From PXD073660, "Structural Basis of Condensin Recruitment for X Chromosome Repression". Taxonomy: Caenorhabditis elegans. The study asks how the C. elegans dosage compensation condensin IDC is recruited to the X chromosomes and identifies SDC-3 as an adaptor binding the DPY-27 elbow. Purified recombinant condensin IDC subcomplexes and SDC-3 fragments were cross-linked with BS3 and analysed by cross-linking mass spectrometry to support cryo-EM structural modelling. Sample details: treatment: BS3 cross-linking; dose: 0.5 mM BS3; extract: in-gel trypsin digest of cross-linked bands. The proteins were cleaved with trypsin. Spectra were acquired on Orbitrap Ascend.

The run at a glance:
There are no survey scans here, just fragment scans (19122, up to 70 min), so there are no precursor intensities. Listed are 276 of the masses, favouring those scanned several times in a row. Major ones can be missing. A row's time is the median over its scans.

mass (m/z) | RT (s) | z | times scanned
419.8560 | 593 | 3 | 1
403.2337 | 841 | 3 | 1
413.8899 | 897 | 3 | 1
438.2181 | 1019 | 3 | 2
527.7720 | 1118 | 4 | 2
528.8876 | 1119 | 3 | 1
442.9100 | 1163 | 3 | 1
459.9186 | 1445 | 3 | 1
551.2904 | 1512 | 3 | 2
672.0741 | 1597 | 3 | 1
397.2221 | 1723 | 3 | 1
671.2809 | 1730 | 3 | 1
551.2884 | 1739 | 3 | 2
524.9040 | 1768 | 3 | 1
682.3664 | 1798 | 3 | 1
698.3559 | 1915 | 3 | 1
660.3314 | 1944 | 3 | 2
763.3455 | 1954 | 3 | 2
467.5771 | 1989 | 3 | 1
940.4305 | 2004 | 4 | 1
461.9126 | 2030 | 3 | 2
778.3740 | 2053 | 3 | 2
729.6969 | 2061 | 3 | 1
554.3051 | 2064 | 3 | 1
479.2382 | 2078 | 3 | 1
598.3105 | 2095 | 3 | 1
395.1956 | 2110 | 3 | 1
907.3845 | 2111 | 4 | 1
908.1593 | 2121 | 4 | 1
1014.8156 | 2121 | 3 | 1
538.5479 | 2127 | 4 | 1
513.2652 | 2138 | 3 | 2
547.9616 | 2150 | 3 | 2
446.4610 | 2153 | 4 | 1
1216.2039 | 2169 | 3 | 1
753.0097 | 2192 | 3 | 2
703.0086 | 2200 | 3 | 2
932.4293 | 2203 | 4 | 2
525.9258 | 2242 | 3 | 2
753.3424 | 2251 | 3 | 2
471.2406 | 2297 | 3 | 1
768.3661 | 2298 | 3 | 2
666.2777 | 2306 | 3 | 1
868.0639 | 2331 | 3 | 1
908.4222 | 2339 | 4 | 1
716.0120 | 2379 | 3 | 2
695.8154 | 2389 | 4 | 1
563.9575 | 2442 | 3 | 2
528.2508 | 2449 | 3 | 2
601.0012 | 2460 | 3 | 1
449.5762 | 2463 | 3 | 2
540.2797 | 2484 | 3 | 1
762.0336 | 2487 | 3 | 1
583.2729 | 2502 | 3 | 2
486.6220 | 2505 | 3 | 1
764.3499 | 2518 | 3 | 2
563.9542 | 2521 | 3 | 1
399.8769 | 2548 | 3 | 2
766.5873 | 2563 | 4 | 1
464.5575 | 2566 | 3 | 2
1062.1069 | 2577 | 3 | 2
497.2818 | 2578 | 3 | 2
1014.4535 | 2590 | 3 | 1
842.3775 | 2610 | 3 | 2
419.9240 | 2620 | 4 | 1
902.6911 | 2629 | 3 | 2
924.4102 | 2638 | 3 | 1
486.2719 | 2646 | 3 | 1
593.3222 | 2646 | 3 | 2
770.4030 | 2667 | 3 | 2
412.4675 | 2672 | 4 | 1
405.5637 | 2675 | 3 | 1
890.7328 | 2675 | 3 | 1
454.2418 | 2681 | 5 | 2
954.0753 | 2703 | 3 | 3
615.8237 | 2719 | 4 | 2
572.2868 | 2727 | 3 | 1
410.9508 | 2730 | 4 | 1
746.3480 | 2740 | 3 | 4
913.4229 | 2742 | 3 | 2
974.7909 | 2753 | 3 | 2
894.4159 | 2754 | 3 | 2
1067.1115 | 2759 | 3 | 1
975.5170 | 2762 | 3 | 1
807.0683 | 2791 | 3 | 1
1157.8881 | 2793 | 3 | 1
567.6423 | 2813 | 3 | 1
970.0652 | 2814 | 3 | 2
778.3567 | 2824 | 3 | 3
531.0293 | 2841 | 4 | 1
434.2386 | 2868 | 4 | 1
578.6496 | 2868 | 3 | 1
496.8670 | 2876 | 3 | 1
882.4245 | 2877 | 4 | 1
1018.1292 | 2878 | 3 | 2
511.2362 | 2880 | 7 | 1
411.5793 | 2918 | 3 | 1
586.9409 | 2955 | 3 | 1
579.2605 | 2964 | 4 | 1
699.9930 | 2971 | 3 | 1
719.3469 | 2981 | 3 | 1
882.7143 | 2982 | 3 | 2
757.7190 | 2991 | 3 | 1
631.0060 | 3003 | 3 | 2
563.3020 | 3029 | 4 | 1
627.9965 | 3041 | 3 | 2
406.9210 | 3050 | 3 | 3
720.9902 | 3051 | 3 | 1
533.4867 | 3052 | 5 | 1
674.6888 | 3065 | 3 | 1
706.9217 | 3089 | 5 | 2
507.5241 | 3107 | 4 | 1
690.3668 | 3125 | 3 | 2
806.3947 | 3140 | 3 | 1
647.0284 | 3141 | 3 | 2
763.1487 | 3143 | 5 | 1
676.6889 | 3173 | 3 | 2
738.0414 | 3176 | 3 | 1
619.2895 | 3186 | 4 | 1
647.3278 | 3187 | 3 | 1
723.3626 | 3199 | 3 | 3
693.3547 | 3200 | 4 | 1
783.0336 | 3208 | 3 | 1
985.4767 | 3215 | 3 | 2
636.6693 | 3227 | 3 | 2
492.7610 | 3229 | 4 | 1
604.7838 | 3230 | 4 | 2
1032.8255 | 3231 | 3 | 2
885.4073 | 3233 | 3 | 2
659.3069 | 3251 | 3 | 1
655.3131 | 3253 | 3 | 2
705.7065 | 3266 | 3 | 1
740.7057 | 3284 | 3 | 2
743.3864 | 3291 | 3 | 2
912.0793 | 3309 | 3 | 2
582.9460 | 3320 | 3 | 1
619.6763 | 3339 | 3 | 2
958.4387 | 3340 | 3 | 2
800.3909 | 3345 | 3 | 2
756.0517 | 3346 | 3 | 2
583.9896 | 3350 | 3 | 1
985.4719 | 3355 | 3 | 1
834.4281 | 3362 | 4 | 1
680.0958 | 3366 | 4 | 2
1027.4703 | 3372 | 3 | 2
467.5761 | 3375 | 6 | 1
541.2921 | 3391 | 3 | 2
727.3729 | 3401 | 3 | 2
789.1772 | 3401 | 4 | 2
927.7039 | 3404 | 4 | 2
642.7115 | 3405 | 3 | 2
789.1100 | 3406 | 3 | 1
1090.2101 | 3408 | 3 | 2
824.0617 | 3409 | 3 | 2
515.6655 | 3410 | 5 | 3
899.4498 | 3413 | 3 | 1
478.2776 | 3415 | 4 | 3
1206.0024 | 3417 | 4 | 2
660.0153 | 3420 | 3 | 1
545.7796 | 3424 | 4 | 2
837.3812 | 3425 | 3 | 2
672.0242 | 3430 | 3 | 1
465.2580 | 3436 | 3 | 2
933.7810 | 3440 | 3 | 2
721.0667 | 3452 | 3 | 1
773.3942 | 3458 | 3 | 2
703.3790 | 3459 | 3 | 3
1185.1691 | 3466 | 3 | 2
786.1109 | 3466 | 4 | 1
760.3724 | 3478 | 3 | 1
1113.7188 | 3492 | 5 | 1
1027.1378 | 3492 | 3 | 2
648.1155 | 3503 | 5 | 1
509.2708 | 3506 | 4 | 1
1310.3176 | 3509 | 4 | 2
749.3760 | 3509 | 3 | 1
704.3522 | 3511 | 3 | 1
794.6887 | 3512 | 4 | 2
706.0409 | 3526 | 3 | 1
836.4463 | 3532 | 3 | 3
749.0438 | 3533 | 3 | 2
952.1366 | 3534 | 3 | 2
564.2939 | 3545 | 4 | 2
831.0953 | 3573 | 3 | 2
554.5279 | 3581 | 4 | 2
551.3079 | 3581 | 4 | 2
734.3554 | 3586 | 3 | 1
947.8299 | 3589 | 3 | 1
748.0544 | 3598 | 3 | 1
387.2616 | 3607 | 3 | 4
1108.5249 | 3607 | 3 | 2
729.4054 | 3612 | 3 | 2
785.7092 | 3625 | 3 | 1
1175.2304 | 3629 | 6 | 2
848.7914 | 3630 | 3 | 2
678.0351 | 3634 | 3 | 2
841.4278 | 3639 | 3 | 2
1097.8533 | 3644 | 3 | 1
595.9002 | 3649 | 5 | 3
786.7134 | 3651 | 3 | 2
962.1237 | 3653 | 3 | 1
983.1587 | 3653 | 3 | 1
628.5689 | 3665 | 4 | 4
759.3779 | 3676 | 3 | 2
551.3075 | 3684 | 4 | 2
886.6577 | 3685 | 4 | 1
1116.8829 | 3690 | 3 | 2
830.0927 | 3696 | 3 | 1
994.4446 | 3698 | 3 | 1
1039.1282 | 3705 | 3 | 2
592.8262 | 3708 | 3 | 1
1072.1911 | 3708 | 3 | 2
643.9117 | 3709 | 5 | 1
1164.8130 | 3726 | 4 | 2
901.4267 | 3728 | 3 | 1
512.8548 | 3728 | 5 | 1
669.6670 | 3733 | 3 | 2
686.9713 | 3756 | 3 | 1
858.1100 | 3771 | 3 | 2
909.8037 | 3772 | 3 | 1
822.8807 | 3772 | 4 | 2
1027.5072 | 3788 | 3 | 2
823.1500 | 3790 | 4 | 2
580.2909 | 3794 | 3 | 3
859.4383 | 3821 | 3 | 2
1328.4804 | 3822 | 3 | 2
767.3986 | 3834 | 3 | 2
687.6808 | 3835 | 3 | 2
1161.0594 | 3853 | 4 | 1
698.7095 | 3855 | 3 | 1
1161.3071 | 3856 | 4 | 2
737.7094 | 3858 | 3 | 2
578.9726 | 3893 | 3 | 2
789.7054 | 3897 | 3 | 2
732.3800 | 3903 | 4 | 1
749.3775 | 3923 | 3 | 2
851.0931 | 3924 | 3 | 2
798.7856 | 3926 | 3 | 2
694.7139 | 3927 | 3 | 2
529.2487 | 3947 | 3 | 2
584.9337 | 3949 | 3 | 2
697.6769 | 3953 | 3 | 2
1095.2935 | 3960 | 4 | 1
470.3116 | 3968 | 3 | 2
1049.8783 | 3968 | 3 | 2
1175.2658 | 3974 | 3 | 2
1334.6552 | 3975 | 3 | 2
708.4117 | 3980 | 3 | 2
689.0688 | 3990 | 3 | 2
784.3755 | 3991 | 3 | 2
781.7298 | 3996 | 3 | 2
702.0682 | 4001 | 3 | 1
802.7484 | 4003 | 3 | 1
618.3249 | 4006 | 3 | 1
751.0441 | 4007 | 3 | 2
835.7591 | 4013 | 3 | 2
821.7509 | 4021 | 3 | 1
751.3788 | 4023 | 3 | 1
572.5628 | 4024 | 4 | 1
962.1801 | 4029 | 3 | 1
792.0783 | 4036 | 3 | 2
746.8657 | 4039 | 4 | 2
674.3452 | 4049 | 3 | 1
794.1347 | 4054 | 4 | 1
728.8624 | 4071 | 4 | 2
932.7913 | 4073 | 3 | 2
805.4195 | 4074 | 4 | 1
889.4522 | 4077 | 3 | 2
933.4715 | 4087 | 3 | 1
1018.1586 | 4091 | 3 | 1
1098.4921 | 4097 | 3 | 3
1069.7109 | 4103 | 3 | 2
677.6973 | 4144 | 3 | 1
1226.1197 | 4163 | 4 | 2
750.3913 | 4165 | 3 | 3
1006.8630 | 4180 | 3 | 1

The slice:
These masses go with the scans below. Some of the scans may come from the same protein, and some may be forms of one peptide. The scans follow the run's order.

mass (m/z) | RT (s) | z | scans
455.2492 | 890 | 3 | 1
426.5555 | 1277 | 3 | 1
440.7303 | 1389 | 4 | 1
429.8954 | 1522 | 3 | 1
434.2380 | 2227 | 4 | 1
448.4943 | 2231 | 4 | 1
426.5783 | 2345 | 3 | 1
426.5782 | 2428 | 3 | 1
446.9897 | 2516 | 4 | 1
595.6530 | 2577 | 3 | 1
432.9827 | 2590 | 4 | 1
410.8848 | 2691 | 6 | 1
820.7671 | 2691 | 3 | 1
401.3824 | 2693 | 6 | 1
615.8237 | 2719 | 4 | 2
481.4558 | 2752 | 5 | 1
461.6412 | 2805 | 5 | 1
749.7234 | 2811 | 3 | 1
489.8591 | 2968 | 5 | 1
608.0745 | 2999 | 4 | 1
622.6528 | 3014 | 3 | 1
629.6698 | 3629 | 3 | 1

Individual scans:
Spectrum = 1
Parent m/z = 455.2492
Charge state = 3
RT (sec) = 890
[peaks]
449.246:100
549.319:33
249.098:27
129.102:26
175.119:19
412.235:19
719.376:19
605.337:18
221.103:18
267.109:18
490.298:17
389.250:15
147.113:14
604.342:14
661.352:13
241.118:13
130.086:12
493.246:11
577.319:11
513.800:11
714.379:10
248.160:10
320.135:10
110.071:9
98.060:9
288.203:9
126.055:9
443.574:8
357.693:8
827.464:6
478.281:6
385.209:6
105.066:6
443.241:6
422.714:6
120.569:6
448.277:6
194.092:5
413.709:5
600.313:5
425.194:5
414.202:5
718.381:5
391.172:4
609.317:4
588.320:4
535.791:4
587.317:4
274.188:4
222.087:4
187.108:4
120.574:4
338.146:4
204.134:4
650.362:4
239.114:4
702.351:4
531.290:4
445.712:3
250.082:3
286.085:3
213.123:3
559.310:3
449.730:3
Identified fragments:
prec-H2O+++: 449.25
y10++: 549.32
b2-H2O: 249.10
y1-H2O: 129.10
y11+++: 412.24
b2: 267.11
y1: 147.11
y1-NH3: 130.09
b9-H2O++: 493.25
y5: 577.32
y9++: 513.80
y6: 714.38
y2: 248.16
b3-H2O: 320.14
imm H: 110.07
y6++: 357.69
y7: 827.46
y8++: 478.28
b7-H2O++: 385.21
y4: 448.28
b11-H2O++: 600.31
b4-H2O: 391.17
b11++: 609.32
b3: 338.15
b6: 650.36
a2: 239.11
y5-H2O: 559.31
b8-H2O++: 449.73
Likeliest peptide: EHAAKLHESITK
Posterior probability: 99%
Competing matches: nothing close

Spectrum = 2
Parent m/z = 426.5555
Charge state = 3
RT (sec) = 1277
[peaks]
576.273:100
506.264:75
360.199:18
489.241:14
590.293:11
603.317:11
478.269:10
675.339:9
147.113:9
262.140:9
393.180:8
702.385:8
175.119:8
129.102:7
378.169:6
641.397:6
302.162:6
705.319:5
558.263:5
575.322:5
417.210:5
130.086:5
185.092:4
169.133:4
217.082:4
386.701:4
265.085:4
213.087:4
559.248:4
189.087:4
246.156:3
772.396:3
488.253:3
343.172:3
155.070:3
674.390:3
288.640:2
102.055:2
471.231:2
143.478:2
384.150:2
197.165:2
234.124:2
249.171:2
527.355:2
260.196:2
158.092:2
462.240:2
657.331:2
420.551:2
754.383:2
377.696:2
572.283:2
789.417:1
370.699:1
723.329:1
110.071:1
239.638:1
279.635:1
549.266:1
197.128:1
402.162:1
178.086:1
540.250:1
Identified fragments:
y5: 576.27
b4: 506.26
y3: 360.20
y4: 489.24
b5: 603.32
a4: 478.27
y6: 675.34
b3: 393.18
b6: 702.39
y1: 175.12
int(TM[Dioxidation]I): 378.17
b5++: 302.16
y5-H2O: 558.26
a5: 575.32
int(PV-CO): 169.13
int(SE): 217.08
y7++: 386.70
int(TM[Dioxidation]): 265.09
y5-NH3: 559.25
int(SE-CO): 189.09
y2: 246.16
y7: 772.40
b4-H2O: 488.25
y3-NH3: 343.17
a6: 674.39
y5++: 288.64
imm E: 102.06
y4-H2O: 471.23
y1-NH3: 158.09
y6-H2O: 657.33
prec-H2O+++: 420.55
y7-H2O: 754.38
y7-H2O++: 377.70
b7: 789.42
y5-H2O++: 279.64
int(PV): 197.13
int(SENA): 402.16
Likeliest peptide: KTM[Dioxidation]IPVSENAR
Posterior probability: 70%
Competing matches: nothing close

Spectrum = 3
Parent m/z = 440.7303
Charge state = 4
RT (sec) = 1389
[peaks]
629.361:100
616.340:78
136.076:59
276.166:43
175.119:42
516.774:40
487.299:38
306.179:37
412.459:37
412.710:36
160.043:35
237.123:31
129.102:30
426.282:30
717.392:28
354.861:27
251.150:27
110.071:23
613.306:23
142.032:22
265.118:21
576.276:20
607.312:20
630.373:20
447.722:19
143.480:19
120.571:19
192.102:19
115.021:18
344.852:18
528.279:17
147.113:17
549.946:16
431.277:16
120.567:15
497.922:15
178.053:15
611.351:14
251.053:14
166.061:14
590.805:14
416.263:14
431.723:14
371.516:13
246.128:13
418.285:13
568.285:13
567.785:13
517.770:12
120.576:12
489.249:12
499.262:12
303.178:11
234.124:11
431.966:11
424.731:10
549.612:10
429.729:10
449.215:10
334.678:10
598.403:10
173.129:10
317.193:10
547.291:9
Identified fragments:
y2: 276.17
y1: 175.12
y13++++: 412.46
y13++++ isotope: 412.71
b2: 251.15
imm H: 110.07
y7++: 447.72
y13+++ isotope: 549.95
y9++: 590.81
b7-H2O++: 424.73
y13+++: 549.61
b4-H2O: 449.22
Likeliest peptide: LHESITK[Carbamidomethyl]LKDM[Oxidation]DTR
Posterior probability: 30%
Competing matches: nothing close

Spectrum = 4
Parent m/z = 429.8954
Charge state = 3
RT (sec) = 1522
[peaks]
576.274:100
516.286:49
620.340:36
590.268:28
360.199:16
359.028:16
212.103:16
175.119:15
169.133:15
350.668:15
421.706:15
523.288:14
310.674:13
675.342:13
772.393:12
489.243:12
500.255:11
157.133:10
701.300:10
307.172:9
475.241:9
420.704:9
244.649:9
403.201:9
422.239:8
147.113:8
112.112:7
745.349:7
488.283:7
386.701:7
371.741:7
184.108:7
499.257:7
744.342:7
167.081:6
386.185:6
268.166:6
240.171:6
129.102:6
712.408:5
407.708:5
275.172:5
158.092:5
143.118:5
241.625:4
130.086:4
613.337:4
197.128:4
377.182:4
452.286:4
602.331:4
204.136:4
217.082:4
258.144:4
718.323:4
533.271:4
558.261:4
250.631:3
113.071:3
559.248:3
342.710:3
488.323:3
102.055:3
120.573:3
Identified fragments: none made
Likeliest peptide: unassigned

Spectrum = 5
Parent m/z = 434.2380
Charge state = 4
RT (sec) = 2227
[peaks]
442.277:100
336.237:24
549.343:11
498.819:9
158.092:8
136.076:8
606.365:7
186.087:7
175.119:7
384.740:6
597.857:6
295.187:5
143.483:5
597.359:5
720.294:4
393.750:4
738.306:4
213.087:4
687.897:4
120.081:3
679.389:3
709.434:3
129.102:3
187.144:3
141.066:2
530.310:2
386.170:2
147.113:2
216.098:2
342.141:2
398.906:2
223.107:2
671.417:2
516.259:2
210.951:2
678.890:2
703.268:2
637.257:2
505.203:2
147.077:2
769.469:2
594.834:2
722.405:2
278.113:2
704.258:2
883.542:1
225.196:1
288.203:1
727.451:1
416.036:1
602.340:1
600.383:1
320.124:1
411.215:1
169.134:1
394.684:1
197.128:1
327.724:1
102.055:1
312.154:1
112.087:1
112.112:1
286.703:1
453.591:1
Identified fragments:
y7++: 442.28
y5++: 336.24
y9++: 549.34
y8++: 498.82
a2: 158.09
imm Y: 136.08
y10++: 606.37
b2: 186.09
y1: 175.12
y10-NH3++: 597.86
y7+++: 295.19
y10-H2O++: 597.36
b7-H2O: 720.29
y6++: 393.75
b7: 738.31
int(PD): 213.09
y11++: 687.90
y11-NH3++: 679.39
int(PDVKLR): 709.43
int(NT): 216.10
b4-H2O: 342.14
y11-H2O++: 678.89
b6: 637.26
b5-H2O: 505.20
y6-NH3: 769.47
y12-H2O++: 722.41
int(YN): 278.11
y7: 883.54
y5-NH3++: 327.72
int(PDV): 312.15
imm R-NH3: 112.09
y4++: 286.70
Likeliest peptide: NASSYNTLPDVKLRR
Posterior probability: 99%
Competing matches: nothing close

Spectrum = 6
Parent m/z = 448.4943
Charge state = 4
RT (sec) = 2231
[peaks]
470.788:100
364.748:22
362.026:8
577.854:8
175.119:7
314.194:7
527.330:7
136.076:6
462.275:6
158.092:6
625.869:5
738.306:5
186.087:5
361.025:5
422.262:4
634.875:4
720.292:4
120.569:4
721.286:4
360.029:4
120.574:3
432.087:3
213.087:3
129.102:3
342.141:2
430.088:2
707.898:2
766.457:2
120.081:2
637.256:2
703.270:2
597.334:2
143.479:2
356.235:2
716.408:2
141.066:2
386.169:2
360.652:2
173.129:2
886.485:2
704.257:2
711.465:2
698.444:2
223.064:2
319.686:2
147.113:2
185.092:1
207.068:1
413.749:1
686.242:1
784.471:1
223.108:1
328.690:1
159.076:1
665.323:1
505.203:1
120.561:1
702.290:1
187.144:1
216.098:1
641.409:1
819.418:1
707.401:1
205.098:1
Relative to scan 5, the neutral mass is about 57.03 Da heavier. The peaks in common include that scan's b2, b6, b7 and y1. Moved by the same mass, divided by the ion's charge: that scan's y5++ to 364.75, y6++ to 422.26, y7++ to 470.79, y7+++ to 314.19, y8++ to 527.33.
Identified fragments:
y7++: 470.79
y5++: 364.75
y9++: 577.85
y1: 175.12
y7+++: 314.19
y8++: 527.33
imm Y: 136.08
y7-NH3++: 462.28
a2: 158.09
y10-H2O++: 625.87
b7: 738.31
b2: 186.09
y6++: 422.26
y10++: 634.88
b7-H2O: 720.29
int(PD): 213.09
b4-H2O: 342.14
y11-NH3++: 707.90
int(PDVK[Carbamidomethyl]LR): 766.46
b6: 637.26
y5-NH3++: 356.24
y11++: 716.41
int(AS-H2O): 141.07
y5-NH3: 711.47
int(PD-CO): 185.09
y6-NH3++: 413.75
int(AS): 159.08
b12-H2O++: 665.32
b5-H2O: 505.20
int(NT): 216.10
y11-H2O++: 707.40
Likeliest peptide: NASSYNTLPDVK[Carbamidomethyl]LRR
Posterior probability: 70%
Competing matches: nothing close

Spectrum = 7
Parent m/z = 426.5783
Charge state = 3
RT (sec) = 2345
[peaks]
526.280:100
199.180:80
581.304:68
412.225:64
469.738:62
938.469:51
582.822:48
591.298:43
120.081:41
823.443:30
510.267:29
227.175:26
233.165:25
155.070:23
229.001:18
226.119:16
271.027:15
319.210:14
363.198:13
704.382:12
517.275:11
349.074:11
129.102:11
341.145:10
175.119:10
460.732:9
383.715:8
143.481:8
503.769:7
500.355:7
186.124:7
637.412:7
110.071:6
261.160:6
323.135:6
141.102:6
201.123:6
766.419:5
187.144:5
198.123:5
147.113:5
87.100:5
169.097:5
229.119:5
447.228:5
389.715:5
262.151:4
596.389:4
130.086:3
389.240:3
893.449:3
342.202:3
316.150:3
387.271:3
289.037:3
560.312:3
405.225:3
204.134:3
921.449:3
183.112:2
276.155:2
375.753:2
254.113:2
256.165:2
Identified fragments:
y9++: 526.28
a2: 199.18
y5: 581.30
y7++: 412.23
y8++: 469.74
y8: 938.47
y10++: 582.82
imm F: 120.08
y7: 823.44
y4: 510.27
b2: 227.18
y3: 363.20
y9-H2O++: 517.28
y1: 175.12
y8-H2O++: 460.73
y6++: 383.72
int(ID-CO): 201.12
y6: 766.42
int(ID): 229.12
y2: 262.15
int(LID): 342.20
y8-NH3: 921.45
Likeliest peptide: ILIDGK[Carbamidomethyl]AFTSR
Posterior probability: 90%
Competing matches: nothing close

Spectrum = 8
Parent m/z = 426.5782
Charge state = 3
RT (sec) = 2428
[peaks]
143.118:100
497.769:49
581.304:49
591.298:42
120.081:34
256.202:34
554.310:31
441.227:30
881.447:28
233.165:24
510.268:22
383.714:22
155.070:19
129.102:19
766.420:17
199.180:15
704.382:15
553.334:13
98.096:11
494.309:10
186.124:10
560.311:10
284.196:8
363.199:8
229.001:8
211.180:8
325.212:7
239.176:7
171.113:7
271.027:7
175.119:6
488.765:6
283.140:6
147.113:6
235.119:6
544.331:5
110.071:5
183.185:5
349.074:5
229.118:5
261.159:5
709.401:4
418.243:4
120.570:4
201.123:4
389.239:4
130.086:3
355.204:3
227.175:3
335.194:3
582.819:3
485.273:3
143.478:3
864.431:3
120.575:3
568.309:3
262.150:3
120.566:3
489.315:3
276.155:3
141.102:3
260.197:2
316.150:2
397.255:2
Same precursor as scan 7. A modification may sit on another residue here, which would move the fragments between the two sites. Shared peaks include that scan's y1, y2, y3, y4 and y5.
Identified fragments:
a1: 143.12
y9++: 497.77
y5: 581.30
imm F: 120.08
a2: 256.20
y10++: 554.31
y8++: 441.23
y8: 881.45
y4: 510.27
y7++: 383.71
y7: 766.42
int(LI-CO): 199.18
int(GK): 186.12
b2: 284.20
y3: 363.20
b1: 171.11
y1: 175.12
y9-H2O++: 488.77
int(ID): 229.12
y6: 709.40
int(ID-CO): 201.12
y6++: 355.20
int(LI): 227.18
y2: 262.15
Likeliest peptide: [Carbamidomethyl]-ILIDGKAFTSR
Posterior probability: 85%
Competing matches: nothing close

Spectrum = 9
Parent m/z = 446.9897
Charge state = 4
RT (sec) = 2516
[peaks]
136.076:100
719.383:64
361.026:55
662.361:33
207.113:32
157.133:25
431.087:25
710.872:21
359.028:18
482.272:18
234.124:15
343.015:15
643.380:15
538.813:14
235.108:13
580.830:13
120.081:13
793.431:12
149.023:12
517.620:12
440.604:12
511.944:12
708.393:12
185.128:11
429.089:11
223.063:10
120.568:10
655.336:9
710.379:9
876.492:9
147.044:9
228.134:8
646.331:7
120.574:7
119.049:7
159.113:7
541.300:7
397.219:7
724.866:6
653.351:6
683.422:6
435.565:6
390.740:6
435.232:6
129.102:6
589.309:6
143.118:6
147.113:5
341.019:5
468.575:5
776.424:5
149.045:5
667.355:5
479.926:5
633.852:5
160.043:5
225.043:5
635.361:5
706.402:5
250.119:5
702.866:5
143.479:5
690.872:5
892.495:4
Identified fragments:
imm Y: 136.08
y11++: 719.38
y10++: 662.36
a2: 207.11
int(AL-CO): 157.13
y11-NH3++: 710.87
b2: 235.11
y9++: 580.83
y12+++: 517.62
int(AL): 185.13
y11-H2O++: 710.38
y7: 876.49
y5+++: 228.13
y13+++: 541.30
y10-H2O++: 653.35
y1-H2O: 129.10
y1: 147.11
y11+++: 479.93
Likeliest peptide: YALNYQRPPLH[Carbamidomethyl]IDK
Posterior probability: 50%
Competing matches: YALNYQRPPLHID[Carbamidomethyl]K [20%]
Same sequence; the site is what is uncertain.

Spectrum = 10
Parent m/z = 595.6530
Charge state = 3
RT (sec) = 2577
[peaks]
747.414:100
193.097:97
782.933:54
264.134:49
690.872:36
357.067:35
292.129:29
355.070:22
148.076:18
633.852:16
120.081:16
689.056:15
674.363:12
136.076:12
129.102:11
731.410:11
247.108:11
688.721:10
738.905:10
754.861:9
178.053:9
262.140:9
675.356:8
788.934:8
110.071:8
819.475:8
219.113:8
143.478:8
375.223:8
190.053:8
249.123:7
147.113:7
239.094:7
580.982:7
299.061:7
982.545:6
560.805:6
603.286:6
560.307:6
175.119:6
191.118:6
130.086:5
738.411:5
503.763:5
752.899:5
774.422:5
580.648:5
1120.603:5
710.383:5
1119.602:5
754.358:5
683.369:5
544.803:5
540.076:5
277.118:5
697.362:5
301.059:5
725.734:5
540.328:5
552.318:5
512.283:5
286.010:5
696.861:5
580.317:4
Identified fragments:
y12++: 747.41
a1: 193.10
y13++: 782.93
a2: 264.13
y11++: 690.87
b2: 292.13
y10++: 633.85
imm Y: 136.08
y1-H2O: 129.10
y12-NH3++: 738.91
y2: 262.14
imm H: 110.07
y7: 819.48
y3: 375.22
y1: 147.11
y1-NH3: 130.09
y12-H2O++: 738.41
y13-NH3++: 774.42
b11-H2O++ isotope: 697.36
y9++: 552.32
y4: 512.28
b11-H2O++: 696.86
Likeliest peptide: [Carbamidomethyl]-YALNYQRPPLHIDK
Posterior probability: 80%
Competing matches: nothing close

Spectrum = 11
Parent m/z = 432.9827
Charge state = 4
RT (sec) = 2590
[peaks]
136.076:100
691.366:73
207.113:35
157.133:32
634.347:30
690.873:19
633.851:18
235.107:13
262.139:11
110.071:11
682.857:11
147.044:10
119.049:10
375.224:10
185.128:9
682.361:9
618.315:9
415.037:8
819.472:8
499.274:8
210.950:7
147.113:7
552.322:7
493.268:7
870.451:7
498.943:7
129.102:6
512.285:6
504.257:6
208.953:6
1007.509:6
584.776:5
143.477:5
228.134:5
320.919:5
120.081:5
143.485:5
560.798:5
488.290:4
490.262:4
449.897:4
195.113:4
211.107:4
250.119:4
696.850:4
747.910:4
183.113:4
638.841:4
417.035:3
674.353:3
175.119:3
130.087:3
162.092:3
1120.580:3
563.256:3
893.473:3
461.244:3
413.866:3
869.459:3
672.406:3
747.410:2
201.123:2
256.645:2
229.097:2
Identified fragments:
imm Y: 136.08
y11++: 691.37
a2: 207.11
int(AL-CO): 157.13
y10++: 633.85
b2: 235.11
y2: 262.14
imm H: 110.07
y11-NH3++: 682.86
y3: 375.22
int(AL): 185.13
y11-H2O++: 682.36
y7: 819.47
y12+++ isotope: 499.27
y1: 147.11
y9++: 552.32
y12+++: 498.94
y1-H2O: 129.10
y4: 512.29
b8++: 504.26
y8++: 488.29
int(PP): 195.11
y12++: 747.91
y1-NH3: 130.09
int(N[Deamidated]YQR): 563.26
y11+++: 461.24
y4++: 256.65
Likeliest peptide: YALN[Deamidated]YQRPPLHIDK
Posterior probability: 90%
Competing matches: nothing close

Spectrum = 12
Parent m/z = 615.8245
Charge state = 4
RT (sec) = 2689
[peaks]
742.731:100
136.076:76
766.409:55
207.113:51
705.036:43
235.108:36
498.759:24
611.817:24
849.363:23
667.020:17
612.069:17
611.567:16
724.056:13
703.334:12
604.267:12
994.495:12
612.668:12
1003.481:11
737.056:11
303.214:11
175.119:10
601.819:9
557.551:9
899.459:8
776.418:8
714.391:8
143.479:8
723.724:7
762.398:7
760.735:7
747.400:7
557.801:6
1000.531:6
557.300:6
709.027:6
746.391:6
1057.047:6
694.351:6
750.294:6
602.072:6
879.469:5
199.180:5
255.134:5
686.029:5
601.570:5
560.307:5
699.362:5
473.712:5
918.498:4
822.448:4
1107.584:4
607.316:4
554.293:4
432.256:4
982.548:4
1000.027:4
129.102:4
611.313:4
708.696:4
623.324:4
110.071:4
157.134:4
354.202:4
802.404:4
Against scan 11, this peptide measures about 731.37 Da heavier. Shared peaks include that scan's b2. Moved by the same mass, divided by the ion's charge: that scan's y11++ to 1057.05 (y16++ here), y11+++ to 705.04 (y16+++ here), y12+++ to 742.73 (y17+++ here).
Identified fragments:
y17+++: 742.73
imm Y: 136.08
y18+++: 766.41
a2: 207.11
y16+++: 705.04
b2: 235.11
prec-NH3++++ isotope: 611.82
y15+++: 667.02
prec-NH3++++ 2nd isotope: 612.07
prec-NH3++++: 611.57
y7: 994.50
y14+++: 612.67
y2: 303.21
y1: 175.12
y17++++ isotope: 557.55
y12++: 776.42
y17++++ 2nd isotope: 557.80
y15++ isotope: 1000.53
y17++++: 557.30
y16++: 1057.05
y5: 694.35
y6: 879.47
y14++: 918.50
y8: 1107.58
y8++: 554.29
y3: 432.26
y15++: 1000.03
imm H: 110.07
Likeliest peptide: YALNYQRPPLHIDK[Carbamidomethyl]FDEKR
Posterior probability: 55%
Competing matches: YALNYQRPPLHID[Carbamidomethyl]KFDEKR [20%]
Same sequence; the site is what is uncertain.

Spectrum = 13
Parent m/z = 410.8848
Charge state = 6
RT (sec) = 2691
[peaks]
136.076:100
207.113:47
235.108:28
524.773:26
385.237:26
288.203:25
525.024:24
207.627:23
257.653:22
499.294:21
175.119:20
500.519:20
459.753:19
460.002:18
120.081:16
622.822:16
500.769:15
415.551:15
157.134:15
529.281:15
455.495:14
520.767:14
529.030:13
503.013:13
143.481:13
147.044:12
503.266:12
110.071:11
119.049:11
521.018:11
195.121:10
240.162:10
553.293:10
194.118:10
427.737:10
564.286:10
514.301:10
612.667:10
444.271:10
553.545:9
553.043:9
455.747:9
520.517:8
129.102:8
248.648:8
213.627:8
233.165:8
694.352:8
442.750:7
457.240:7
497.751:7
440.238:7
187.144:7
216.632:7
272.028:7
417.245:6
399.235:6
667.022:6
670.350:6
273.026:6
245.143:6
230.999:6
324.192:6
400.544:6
Identified fragments:
imm Y: 136.08
a2: 207.11
b2: 235.11
y3-H2O++: 207.63
y1: 175.12
imm F: 120.08
y9++: 622.82
y9+++: 415.55
imm H: 110.07
y14+++: 612.67
y5: 694.35
y7++: 497.75
y6++: 440.24
y3++: 216.63
y15+++: 667.02
Likeliest peptide: YALNYQRPPLHIDK[Carbamidomethyl]FDEKR
Posterior probability: 65%
Competing matches: nothing close

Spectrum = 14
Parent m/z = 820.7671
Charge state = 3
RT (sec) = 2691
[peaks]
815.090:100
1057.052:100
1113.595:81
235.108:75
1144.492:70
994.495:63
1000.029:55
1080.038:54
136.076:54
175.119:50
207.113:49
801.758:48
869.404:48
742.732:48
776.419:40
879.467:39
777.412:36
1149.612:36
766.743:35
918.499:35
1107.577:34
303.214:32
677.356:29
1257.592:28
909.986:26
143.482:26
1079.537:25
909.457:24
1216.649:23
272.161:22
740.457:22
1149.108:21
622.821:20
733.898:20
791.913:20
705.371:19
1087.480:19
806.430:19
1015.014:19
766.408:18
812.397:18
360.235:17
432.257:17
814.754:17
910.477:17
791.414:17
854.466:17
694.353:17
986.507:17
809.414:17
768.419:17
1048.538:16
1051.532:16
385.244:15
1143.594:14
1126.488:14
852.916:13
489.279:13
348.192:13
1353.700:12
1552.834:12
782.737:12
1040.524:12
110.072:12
Against scan 11, this peptide measures about 731.38 Da heavier. The peaks in common include scan 11's b2. Moved by the same mass, divided by the ion's charge: scan 11's y11++ to 1057.05 (y16++ here), y12++ to 1113.60 (y17++ here), y12+++ to 742.73 (y17+++ here).
Identified fragments:
prec-NH3+++: 815.09
y16++: 1057.05
y17++: 1113.60
b2: 235.11
y7: 994.50
y15++: 1000.03
b17++ isotope: 1080.04
imm Y: 136.08
y1: 175.12
a2: 207.11
y17+++: 742.73
y12++: 776.42
y6: 879.47
y18++ isotope: 1149.61
y18+++ isotope: 766.74
y14++: 918.50
y8: 1107.58
y2: 303.21
b11++: 677.36
y14-NH3++: 909.99
b17++: 1079.54
b7: 909.46
b10: 1216.65
y18++: 1149.11
y9++: 622.82
b12++: 733.90
b13++ isotope: 791.91
b16++: 1015.01
y18+++: 766.41
y3: 432.26
prec-H2O+++: 814.75
b13++: 791.41
y13++: 854.47
y5: 694.35
y16-NH3++: 1048.54
b18++: 1143.59
b3: 348.19
b11: 1353.70
imm H: 110.07
Likeliest peptide: YALNYQRPPLHIDK[Carbamidomethyl]FDEKR
Posterior probability: 70%
Competing matches: nothing close

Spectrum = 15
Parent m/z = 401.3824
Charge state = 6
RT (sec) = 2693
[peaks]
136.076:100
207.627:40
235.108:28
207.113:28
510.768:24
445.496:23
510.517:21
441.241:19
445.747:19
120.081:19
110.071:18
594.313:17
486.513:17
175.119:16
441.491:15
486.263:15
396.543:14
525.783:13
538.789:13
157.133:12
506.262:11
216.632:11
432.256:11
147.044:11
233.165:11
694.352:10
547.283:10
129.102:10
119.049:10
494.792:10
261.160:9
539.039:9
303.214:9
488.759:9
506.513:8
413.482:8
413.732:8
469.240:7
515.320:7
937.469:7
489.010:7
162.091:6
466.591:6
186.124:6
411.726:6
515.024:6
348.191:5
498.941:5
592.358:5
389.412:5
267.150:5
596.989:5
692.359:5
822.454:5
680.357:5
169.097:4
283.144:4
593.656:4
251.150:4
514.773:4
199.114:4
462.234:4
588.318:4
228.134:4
Identified fragments:
imm Y: 136.08
y3-H2O++: 207.63
b2: 235.11
a2: 207.11
imm F: 120.08
imm H: 110.07
y9++: 594.31
y1: 175.12
y9+++: 396.54
y8++: 525.78
y3++: 216.63
y3: 432.26
y5: 694.35
y4: 547.28
y2: 303.21
y7++: 469.24
y7: 937.47
y11+++: 466.59
y6++: 411.73
b3: 348.19
y12+++: 498.94
y14+++: 593.66
int(LH): 251.15
b4: 462.23
int(LN): 228.13
Likeliest peptide: YALNYQRPPLHIDKFDEKR
Posterior probability: 99%
Competing matches: nothing close

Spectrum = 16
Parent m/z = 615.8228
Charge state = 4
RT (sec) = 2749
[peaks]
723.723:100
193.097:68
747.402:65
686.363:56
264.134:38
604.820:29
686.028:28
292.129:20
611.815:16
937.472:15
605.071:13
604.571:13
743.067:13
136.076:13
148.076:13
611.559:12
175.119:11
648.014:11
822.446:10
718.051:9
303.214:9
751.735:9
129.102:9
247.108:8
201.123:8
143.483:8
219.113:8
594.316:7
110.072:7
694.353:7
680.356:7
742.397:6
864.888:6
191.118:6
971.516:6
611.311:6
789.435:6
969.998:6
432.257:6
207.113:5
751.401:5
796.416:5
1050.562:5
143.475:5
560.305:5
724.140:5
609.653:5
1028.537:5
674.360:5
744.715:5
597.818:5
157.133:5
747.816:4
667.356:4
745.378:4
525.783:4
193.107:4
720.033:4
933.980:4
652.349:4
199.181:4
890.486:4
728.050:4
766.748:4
Against scan 15, the neutral mass is about 57.01 Da heavier. Shared peaks include scan 15's y1, y2, y3, y5, y7, y8++ and y9++.
Identified fragments:
y17+++: 723.72
a1: 193.10
y18+++: 747.40
y16+++ isotope: 686.36
a2: 264.13
y16+++: 686.03
b2: 292.13
y7: 937.47
imm Y: 136.08
y1: 175.12
y15+++: 648.01
y6: 822.45
y2: 303.21
y9++: 594.32
imm H: 110.07
y5: 694.35
y15++: 971.52
y3: 432.26
y8: 1050.56
y16++: 1028.54
y8++: 525.78
b17+++: 720.03
Likeliest peptide: [Carbamidomethyl]-YALNYQRPPLHIDKFDEKR
Posterior probability: 80%
Competing matches: nothing close

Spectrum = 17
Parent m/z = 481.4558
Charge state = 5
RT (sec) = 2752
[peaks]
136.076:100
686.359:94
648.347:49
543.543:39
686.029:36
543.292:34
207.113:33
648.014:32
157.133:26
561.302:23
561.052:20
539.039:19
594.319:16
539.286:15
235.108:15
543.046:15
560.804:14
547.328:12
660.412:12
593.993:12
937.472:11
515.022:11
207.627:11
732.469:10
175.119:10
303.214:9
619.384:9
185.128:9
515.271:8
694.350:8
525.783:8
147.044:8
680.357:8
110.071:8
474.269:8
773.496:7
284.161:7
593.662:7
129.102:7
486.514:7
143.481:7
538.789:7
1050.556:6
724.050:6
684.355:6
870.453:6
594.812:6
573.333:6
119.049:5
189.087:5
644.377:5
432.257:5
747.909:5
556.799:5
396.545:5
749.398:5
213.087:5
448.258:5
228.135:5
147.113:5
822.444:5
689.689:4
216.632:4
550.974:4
Same neutral mass as scan 15, in a different charge state. The peaks in common include that scan's y3, y3++, y5, y7, y8++, y9++, y9+++ and y14+++.
Identified fragments:
imm Y: 136.08
y15+++ isotope: 648.35
y16+++: 686.03
a2: 207.11
y15+++: 648.01
y9++: 594.32
b2: 235.11
y14+++ isotope: 593.99
y7: 937.47
y3-H2O++: 207.63
y1: 175.12
y2: 303.21
y5: 694.35
y8++: 525.78
imm H: 110.07
y14+++: 593.66
y8: 1050.56
y3: 432.26
y12++: 747.91
y9+++: 396.55
y6: 822.44
y3++: 216.63
y13+++: 550.97
Likeliest peptide: YALNYQRPPLHIDKFDEKR
Posterior probability: 99%
Competing matches: nothing close

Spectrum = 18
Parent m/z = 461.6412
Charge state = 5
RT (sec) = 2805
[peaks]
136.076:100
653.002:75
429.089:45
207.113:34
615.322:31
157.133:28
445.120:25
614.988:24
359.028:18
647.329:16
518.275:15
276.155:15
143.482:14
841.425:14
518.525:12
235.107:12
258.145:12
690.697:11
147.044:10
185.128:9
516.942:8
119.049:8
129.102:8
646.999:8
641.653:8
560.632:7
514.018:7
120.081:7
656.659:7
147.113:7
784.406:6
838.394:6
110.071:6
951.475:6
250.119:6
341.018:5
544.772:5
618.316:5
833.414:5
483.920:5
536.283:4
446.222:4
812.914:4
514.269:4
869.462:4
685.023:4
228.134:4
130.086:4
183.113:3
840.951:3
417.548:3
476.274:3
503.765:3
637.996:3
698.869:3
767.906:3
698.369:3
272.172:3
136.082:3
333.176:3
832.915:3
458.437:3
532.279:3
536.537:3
Identified fragments:
imm Y: 136.08
y15+++: 653.00
a2: 207.11
y14+++ isotope: 615.32
int(AL-CO): 157.13
y14+++: 614.99
y2: 276.16
b2: 235.11
y2-H2O: 258.15
y16+++: 690.70
int(AL): 185.13
y1-H2O: 129.10
y13+++: 560.63
imm F: 120.08
y1: 147.11
y6: 838.39
imm H: 110.07
y7: 951.48
y8++: 544.77
b7-H2O++: 446.22
int(LN): 228.13
y1-NH3: 130.09
y11++ isotope: 698.87
y12-NH3++: 767.91
y11++: 698.37
Likeliest peptide: YALNYQRPPLHIDK[Carbamidomethyl]FDEK
Posterior probability: 40%
Competing matches: YALNYQRPPLHID[Carbamidomethyl]KFDEK [15%]; YALNYQRPPLHIDKFD[Carbamidomethyl]EK [15%]
Same sequence; the site is what is uncertain.

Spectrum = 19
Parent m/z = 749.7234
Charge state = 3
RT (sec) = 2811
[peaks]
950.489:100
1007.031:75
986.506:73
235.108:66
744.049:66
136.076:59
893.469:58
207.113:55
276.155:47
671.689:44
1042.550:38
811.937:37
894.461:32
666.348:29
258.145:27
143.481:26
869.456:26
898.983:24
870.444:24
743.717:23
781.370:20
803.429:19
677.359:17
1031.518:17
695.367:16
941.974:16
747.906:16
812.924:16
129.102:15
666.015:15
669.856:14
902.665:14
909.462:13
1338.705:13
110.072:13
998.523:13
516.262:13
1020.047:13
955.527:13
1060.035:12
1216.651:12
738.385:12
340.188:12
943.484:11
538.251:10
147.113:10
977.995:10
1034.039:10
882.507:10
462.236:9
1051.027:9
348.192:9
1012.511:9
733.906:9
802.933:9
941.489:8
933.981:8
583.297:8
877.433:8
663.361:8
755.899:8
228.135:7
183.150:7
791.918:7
Relative to scan 17, the neutral mass is about 156.09 Da lighter. Recurring here: that scan's b2. Moved by the same mass: that scan's y3 to 276.16 (y2 here), y5 to 538.25 (y4 here), y6 to 666.35 (y5 here), y7 to 781.37 (y6 here), y8 to 894.46 (y7 here).
Identified fragments:
y15++: 950.49
y16++: 1007.03
b16++: 986.51
b2: 235.11
prec-NH3+++: 744.05
imm Y: 136.08
y14++: 893.47
a2: 207.11
y2: 276.16
y16+++: 671.69
y17++: 1042.55
y13++: 811.94
y7: 894.46
y5: 666.35
y2-H2O: 258.15
prec-H2O+++: 743.72
y6: 781.37
y13-NH3++: 803.43
b11++: 677.36
y8: 1031.52
y17+++: 695.37
y15-NH3++: 941.97
y12++: 747.91
y1-H2O: 129.10
y11++: 669.86
b7: 909.46
y11: 1338.71
imm H: 110.07
y16-NH3++: 998.52
y8++: 516.26
b10: 1216.65
y4: 538.25
y1: 147.11
b16-NH3++: 978.00
y17-NH3++: 1034.04
b4: 462.24
b17++: 1051.03
b3: 348.19
b12++: 733.91
y13-H2O++: 802.93
y15-H2O++: 941.49
y7-NH3: 877.43
int(LN): 228.14
Likeliest peptide: YALNYQRPPLHIDKFDEK
Posterior probability: 99%
Competing matches: nothing close

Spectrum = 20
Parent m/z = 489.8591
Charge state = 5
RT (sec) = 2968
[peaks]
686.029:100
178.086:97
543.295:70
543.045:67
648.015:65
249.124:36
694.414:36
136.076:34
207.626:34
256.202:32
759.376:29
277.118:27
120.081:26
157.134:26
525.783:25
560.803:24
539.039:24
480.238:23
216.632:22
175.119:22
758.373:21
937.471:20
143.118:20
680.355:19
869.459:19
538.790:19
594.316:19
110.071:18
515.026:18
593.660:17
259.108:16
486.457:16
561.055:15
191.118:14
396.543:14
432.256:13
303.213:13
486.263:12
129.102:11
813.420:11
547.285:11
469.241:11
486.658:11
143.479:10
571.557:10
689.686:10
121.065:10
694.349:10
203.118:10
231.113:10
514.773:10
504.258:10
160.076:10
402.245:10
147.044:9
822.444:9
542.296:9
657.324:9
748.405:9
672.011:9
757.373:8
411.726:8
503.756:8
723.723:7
Relative to scan 15, this peptide measures about 42.01 Da heavier. Shared peaks include that scan's y5, y6++, y7, y7++, y8++, y9++, y9+++ and y14+++. Shifted by that mass: scan 15's b2 to 277.12.
Identified fragments:
y16+++: 686.03
a1: 178.09
y15+++: 648.02
a2: 249.12
imm Y: 136.08
y3-H2O++: 207.63
b2: 277.12
imm F: 120.08
y8++: 525.78
y3++: 216.63
y1: 175.12
y7: 937.47
y9++: 594.32
imm H: 110.07
y14+++: 593.66
b2-H2O: 259.11
prec-NH3^5: 486.46
y9+++: 396.54
y3: 432.26
y2: 303.21
y4: 547.29
y7++: 469.24
prec-NH3^5 isotope: 486.66
y5: 694.35
y6: 822.44
b16+++: 672.01
y6++: 411.73
y17+++: 723.72
Likeliest peptide: [Acetyl]-YALNYQRPPLHIDKFDEKR
Posterior probability: 85%
Competing matches: nothing close

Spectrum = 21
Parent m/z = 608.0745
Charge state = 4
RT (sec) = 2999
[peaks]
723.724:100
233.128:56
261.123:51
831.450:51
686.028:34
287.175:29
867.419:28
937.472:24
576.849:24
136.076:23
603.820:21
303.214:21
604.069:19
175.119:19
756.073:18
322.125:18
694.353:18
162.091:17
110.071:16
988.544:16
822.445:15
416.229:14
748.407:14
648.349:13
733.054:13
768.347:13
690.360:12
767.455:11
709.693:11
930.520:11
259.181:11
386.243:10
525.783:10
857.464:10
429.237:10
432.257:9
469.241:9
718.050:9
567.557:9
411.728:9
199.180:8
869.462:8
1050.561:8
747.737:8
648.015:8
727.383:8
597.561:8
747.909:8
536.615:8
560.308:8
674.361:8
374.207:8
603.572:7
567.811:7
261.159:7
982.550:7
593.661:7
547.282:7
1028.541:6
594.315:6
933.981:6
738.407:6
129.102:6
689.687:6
Against scan 15, this peptide measures about 26.02 Da heavier. The peaks in common include scan 15's y4, y5, y6++, y7, y7++, y8++, y9++ and y14+++. Moved by the same mass: scan 15's b2 to 261.12, b3 to 374.21.
Identified fragments:
y17+++: 723.72
a2: 233.13
b2: 261.12
y16+++: 686.03
y7: 937.47
imm Y: 136.08
prec-NH3++++: 603.82
y2: 303.21
prec-NH3++++ isotope: 604.07
y1: 175.12
y5: 694.35
a1: 162.09
imm H: 110.07
y6: 822.45
y12++ isotope: 748.41
y15+++ isotope: 648.35
b11++: 690.36
b17+++: 709.69
y8++: 525.78
y3: 432.26
y7++: 469.24
y6++: 411.73
y8: 1050.56
y15+++: 648.02
y12++: 747.91
b13+++: 536.62
b3: 374.21
prec-H2O++++: 603.57
y14+++: 593.66
y4: 547.28
y16++: 1028.54
y9++: 594.32
Likeliest peptide: [Delta:H(2)C(2)]-YALNYQRPPLHIDKFDEKR
Posterior probability: 80%
Competing matches: nothing close

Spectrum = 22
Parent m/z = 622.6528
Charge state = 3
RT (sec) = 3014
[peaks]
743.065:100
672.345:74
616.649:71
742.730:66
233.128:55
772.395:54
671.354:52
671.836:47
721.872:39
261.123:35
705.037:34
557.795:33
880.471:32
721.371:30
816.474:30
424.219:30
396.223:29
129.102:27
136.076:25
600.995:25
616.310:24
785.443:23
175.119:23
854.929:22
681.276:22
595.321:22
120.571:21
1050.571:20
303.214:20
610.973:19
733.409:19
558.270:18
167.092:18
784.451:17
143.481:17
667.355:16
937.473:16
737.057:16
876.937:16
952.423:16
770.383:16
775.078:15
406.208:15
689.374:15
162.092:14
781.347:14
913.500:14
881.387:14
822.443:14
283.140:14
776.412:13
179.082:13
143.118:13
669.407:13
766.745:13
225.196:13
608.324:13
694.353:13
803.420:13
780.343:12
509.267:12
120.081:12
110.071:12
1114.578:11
Identified fragments:
prec-H2O+++: 616.65
a2: 233.13
y7: 772.40
b2: 261.12
y1: 175.12
y5-H2O: 558.27
y14++: 803.42
imm F: 120.08
Likeliest peptide: [Acetyl]-AFTSRKTM[Oxidation]IPVSENAR
Posterior probability: 30%
Competing matches: nothing close

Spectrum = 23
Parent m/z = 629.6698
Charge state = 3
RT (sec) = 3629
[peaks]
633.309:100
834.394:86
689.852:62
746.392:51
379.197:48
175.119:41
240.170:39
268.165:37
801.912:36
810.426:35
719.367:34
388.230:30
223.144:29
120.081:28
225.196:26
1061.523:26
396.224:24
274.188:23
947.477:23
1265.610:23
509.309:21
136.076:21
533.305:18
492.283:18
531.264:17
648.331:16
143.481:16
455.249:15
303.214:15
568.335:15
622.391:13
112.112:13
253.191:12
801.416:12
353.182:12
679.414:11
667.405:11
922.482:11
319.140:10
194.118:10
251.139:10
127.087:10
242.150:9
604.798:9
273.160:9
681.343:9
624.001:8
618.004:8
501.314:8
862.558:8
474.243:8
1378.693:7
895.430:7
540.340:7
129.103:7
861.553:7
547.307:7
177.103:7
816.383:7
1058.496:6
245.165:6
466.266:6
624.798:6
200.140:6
Identified fragments:
y11++: 633.31
y7: 834.39
y12++: 689.85
y13++: 746.39
b3-NH3: 379.20
y1: 175.12
a2: 240.17
b2: 268.17
y14-NH3++: 801.91
y14++: 810.43
y6: 719.37
imm F: 120.08
y9: 1061.52
b3: 396.22
y8: 947.48
y11: 1265.61
b4: 509.31
y4: 533.31
b4-NH3: 492.28
y9++: 531.26
y5: 648.33
y2: 303.21
b5: 622.39
y14-H2O++: 801.42
b6: 679.41
int(GFN): 319.14
b2-NH3: 251.14
a1: 127.09
int(LQ): 242.15
y10++: 604.80
y12-NH3++: 681.34
prec-NH3+++: 624.00
y8++: 474.24
y12: 1378.69
y7-H2O: 816.38
y11-NH3++: 624.80
Likeliest peptide: [Delta:H(2)C(2)]-QLQLLGFNIDADTEKR
Posterior probability: 70%
Competing matches: nothing close

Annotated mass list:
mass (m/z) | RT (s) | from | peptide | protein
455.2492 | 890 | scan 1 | EHAAKLHESITK | mix-1
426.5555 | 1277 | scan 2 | KTM[Dioxidation]IPVSENAR (uncertain) | mix-1, if the peptide is right
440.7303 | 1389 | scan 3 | LHESITK[Carbamidomethyl]LKDM[Oxidation]DTR (only a guess) | mix-1, if the peptide is right
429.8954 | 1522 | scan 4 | unlabelled | -
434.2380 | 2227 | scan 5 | NASSYNTLPDVKLRR | mix-1
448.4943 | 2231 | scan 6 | NASSYNTLPDVK[Carbamidomethyl]LRR (uncertain) | mix-1, if the peptide is right
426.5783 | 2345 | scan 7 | ILIDGK[Carbamidomethyl]AFTSR | mix-1
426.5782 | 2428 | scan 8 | [Carbamidomethyl]-ILIDGKAFTSR | mix-1
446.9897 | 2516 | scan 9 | YALNYQRPPLH[Carbamidomethyl]IDK (uncertain) | mix-1, if the peptide is right
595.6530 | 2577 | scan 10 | [Carbamidomethyl]-YALNYQRPPLHIDK (uncertain) | mix-1, if the peptide is right
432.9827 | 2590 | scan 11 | YALN[Deamidated]YQRPPLHIDK | mix-1
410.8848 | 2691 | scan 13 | YALNYQRPPLHIDK[Carbamidomethyl]FDEKR (uncertain) | mix-1, if the peptide is right
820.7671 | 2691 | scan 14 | YALNYQRPPLHIDK[Carbamidomethyl]FDEKR (uncertain) | mix-1, if the peptide is right
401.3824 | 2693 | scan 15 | YALNYQRPPLHIDKFDEKR | mix-1
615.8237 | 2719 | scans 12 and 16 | [Carbamidomethyl]-YALNYQRPPLHIDKFDEKR (uncertain) | mix-1, if the peptide is right
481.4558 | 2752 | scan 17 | YALNYQRPPLHIDKFDEKR | mix-1
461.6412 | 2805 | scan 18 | YALNYQRPPLHIDK[Carbamidomethyl]FDEK (only a guess) | mix-1, if the peptide is right
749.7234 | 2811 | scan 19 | YALNYQRPPLHIDKFDEK | mix-1
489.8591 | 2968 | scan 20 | [Acetyl]-YALNYQRPPLHIDKFDEKR | mix-1
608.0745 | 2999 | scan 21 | [Delta:H(2)C(2)]-YALNYQRPPLHIDKFDEKR (uncertain) | mix-1, if the peptide is right
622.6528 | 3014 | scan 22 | [Acetyl]-AFTSRKTM[Oxidation]IPVSENAR (only a guess) | mix-1, if the peptide is right
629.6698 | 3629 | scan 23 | [Delta:H(2)C(2)]-QLQLLGFNIDADTEKR (uncertain) | mix-1, if the peptide is right

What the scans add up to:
- Scans 1, 5, 7, 8, 11, 15, 17, 19 and 20: 6 peptides of Mitotic chromosome and X-chromosome-associated protein mix-1 (mix-1, Q09591). These scans cover residues 479-490, 507-525, 569-579 and 591-605 of its 1244 residues. Scans 2, 3, 6, 9, 10, 12, 13, 14, 16, 18, 21, 22 and 23 may belong here too.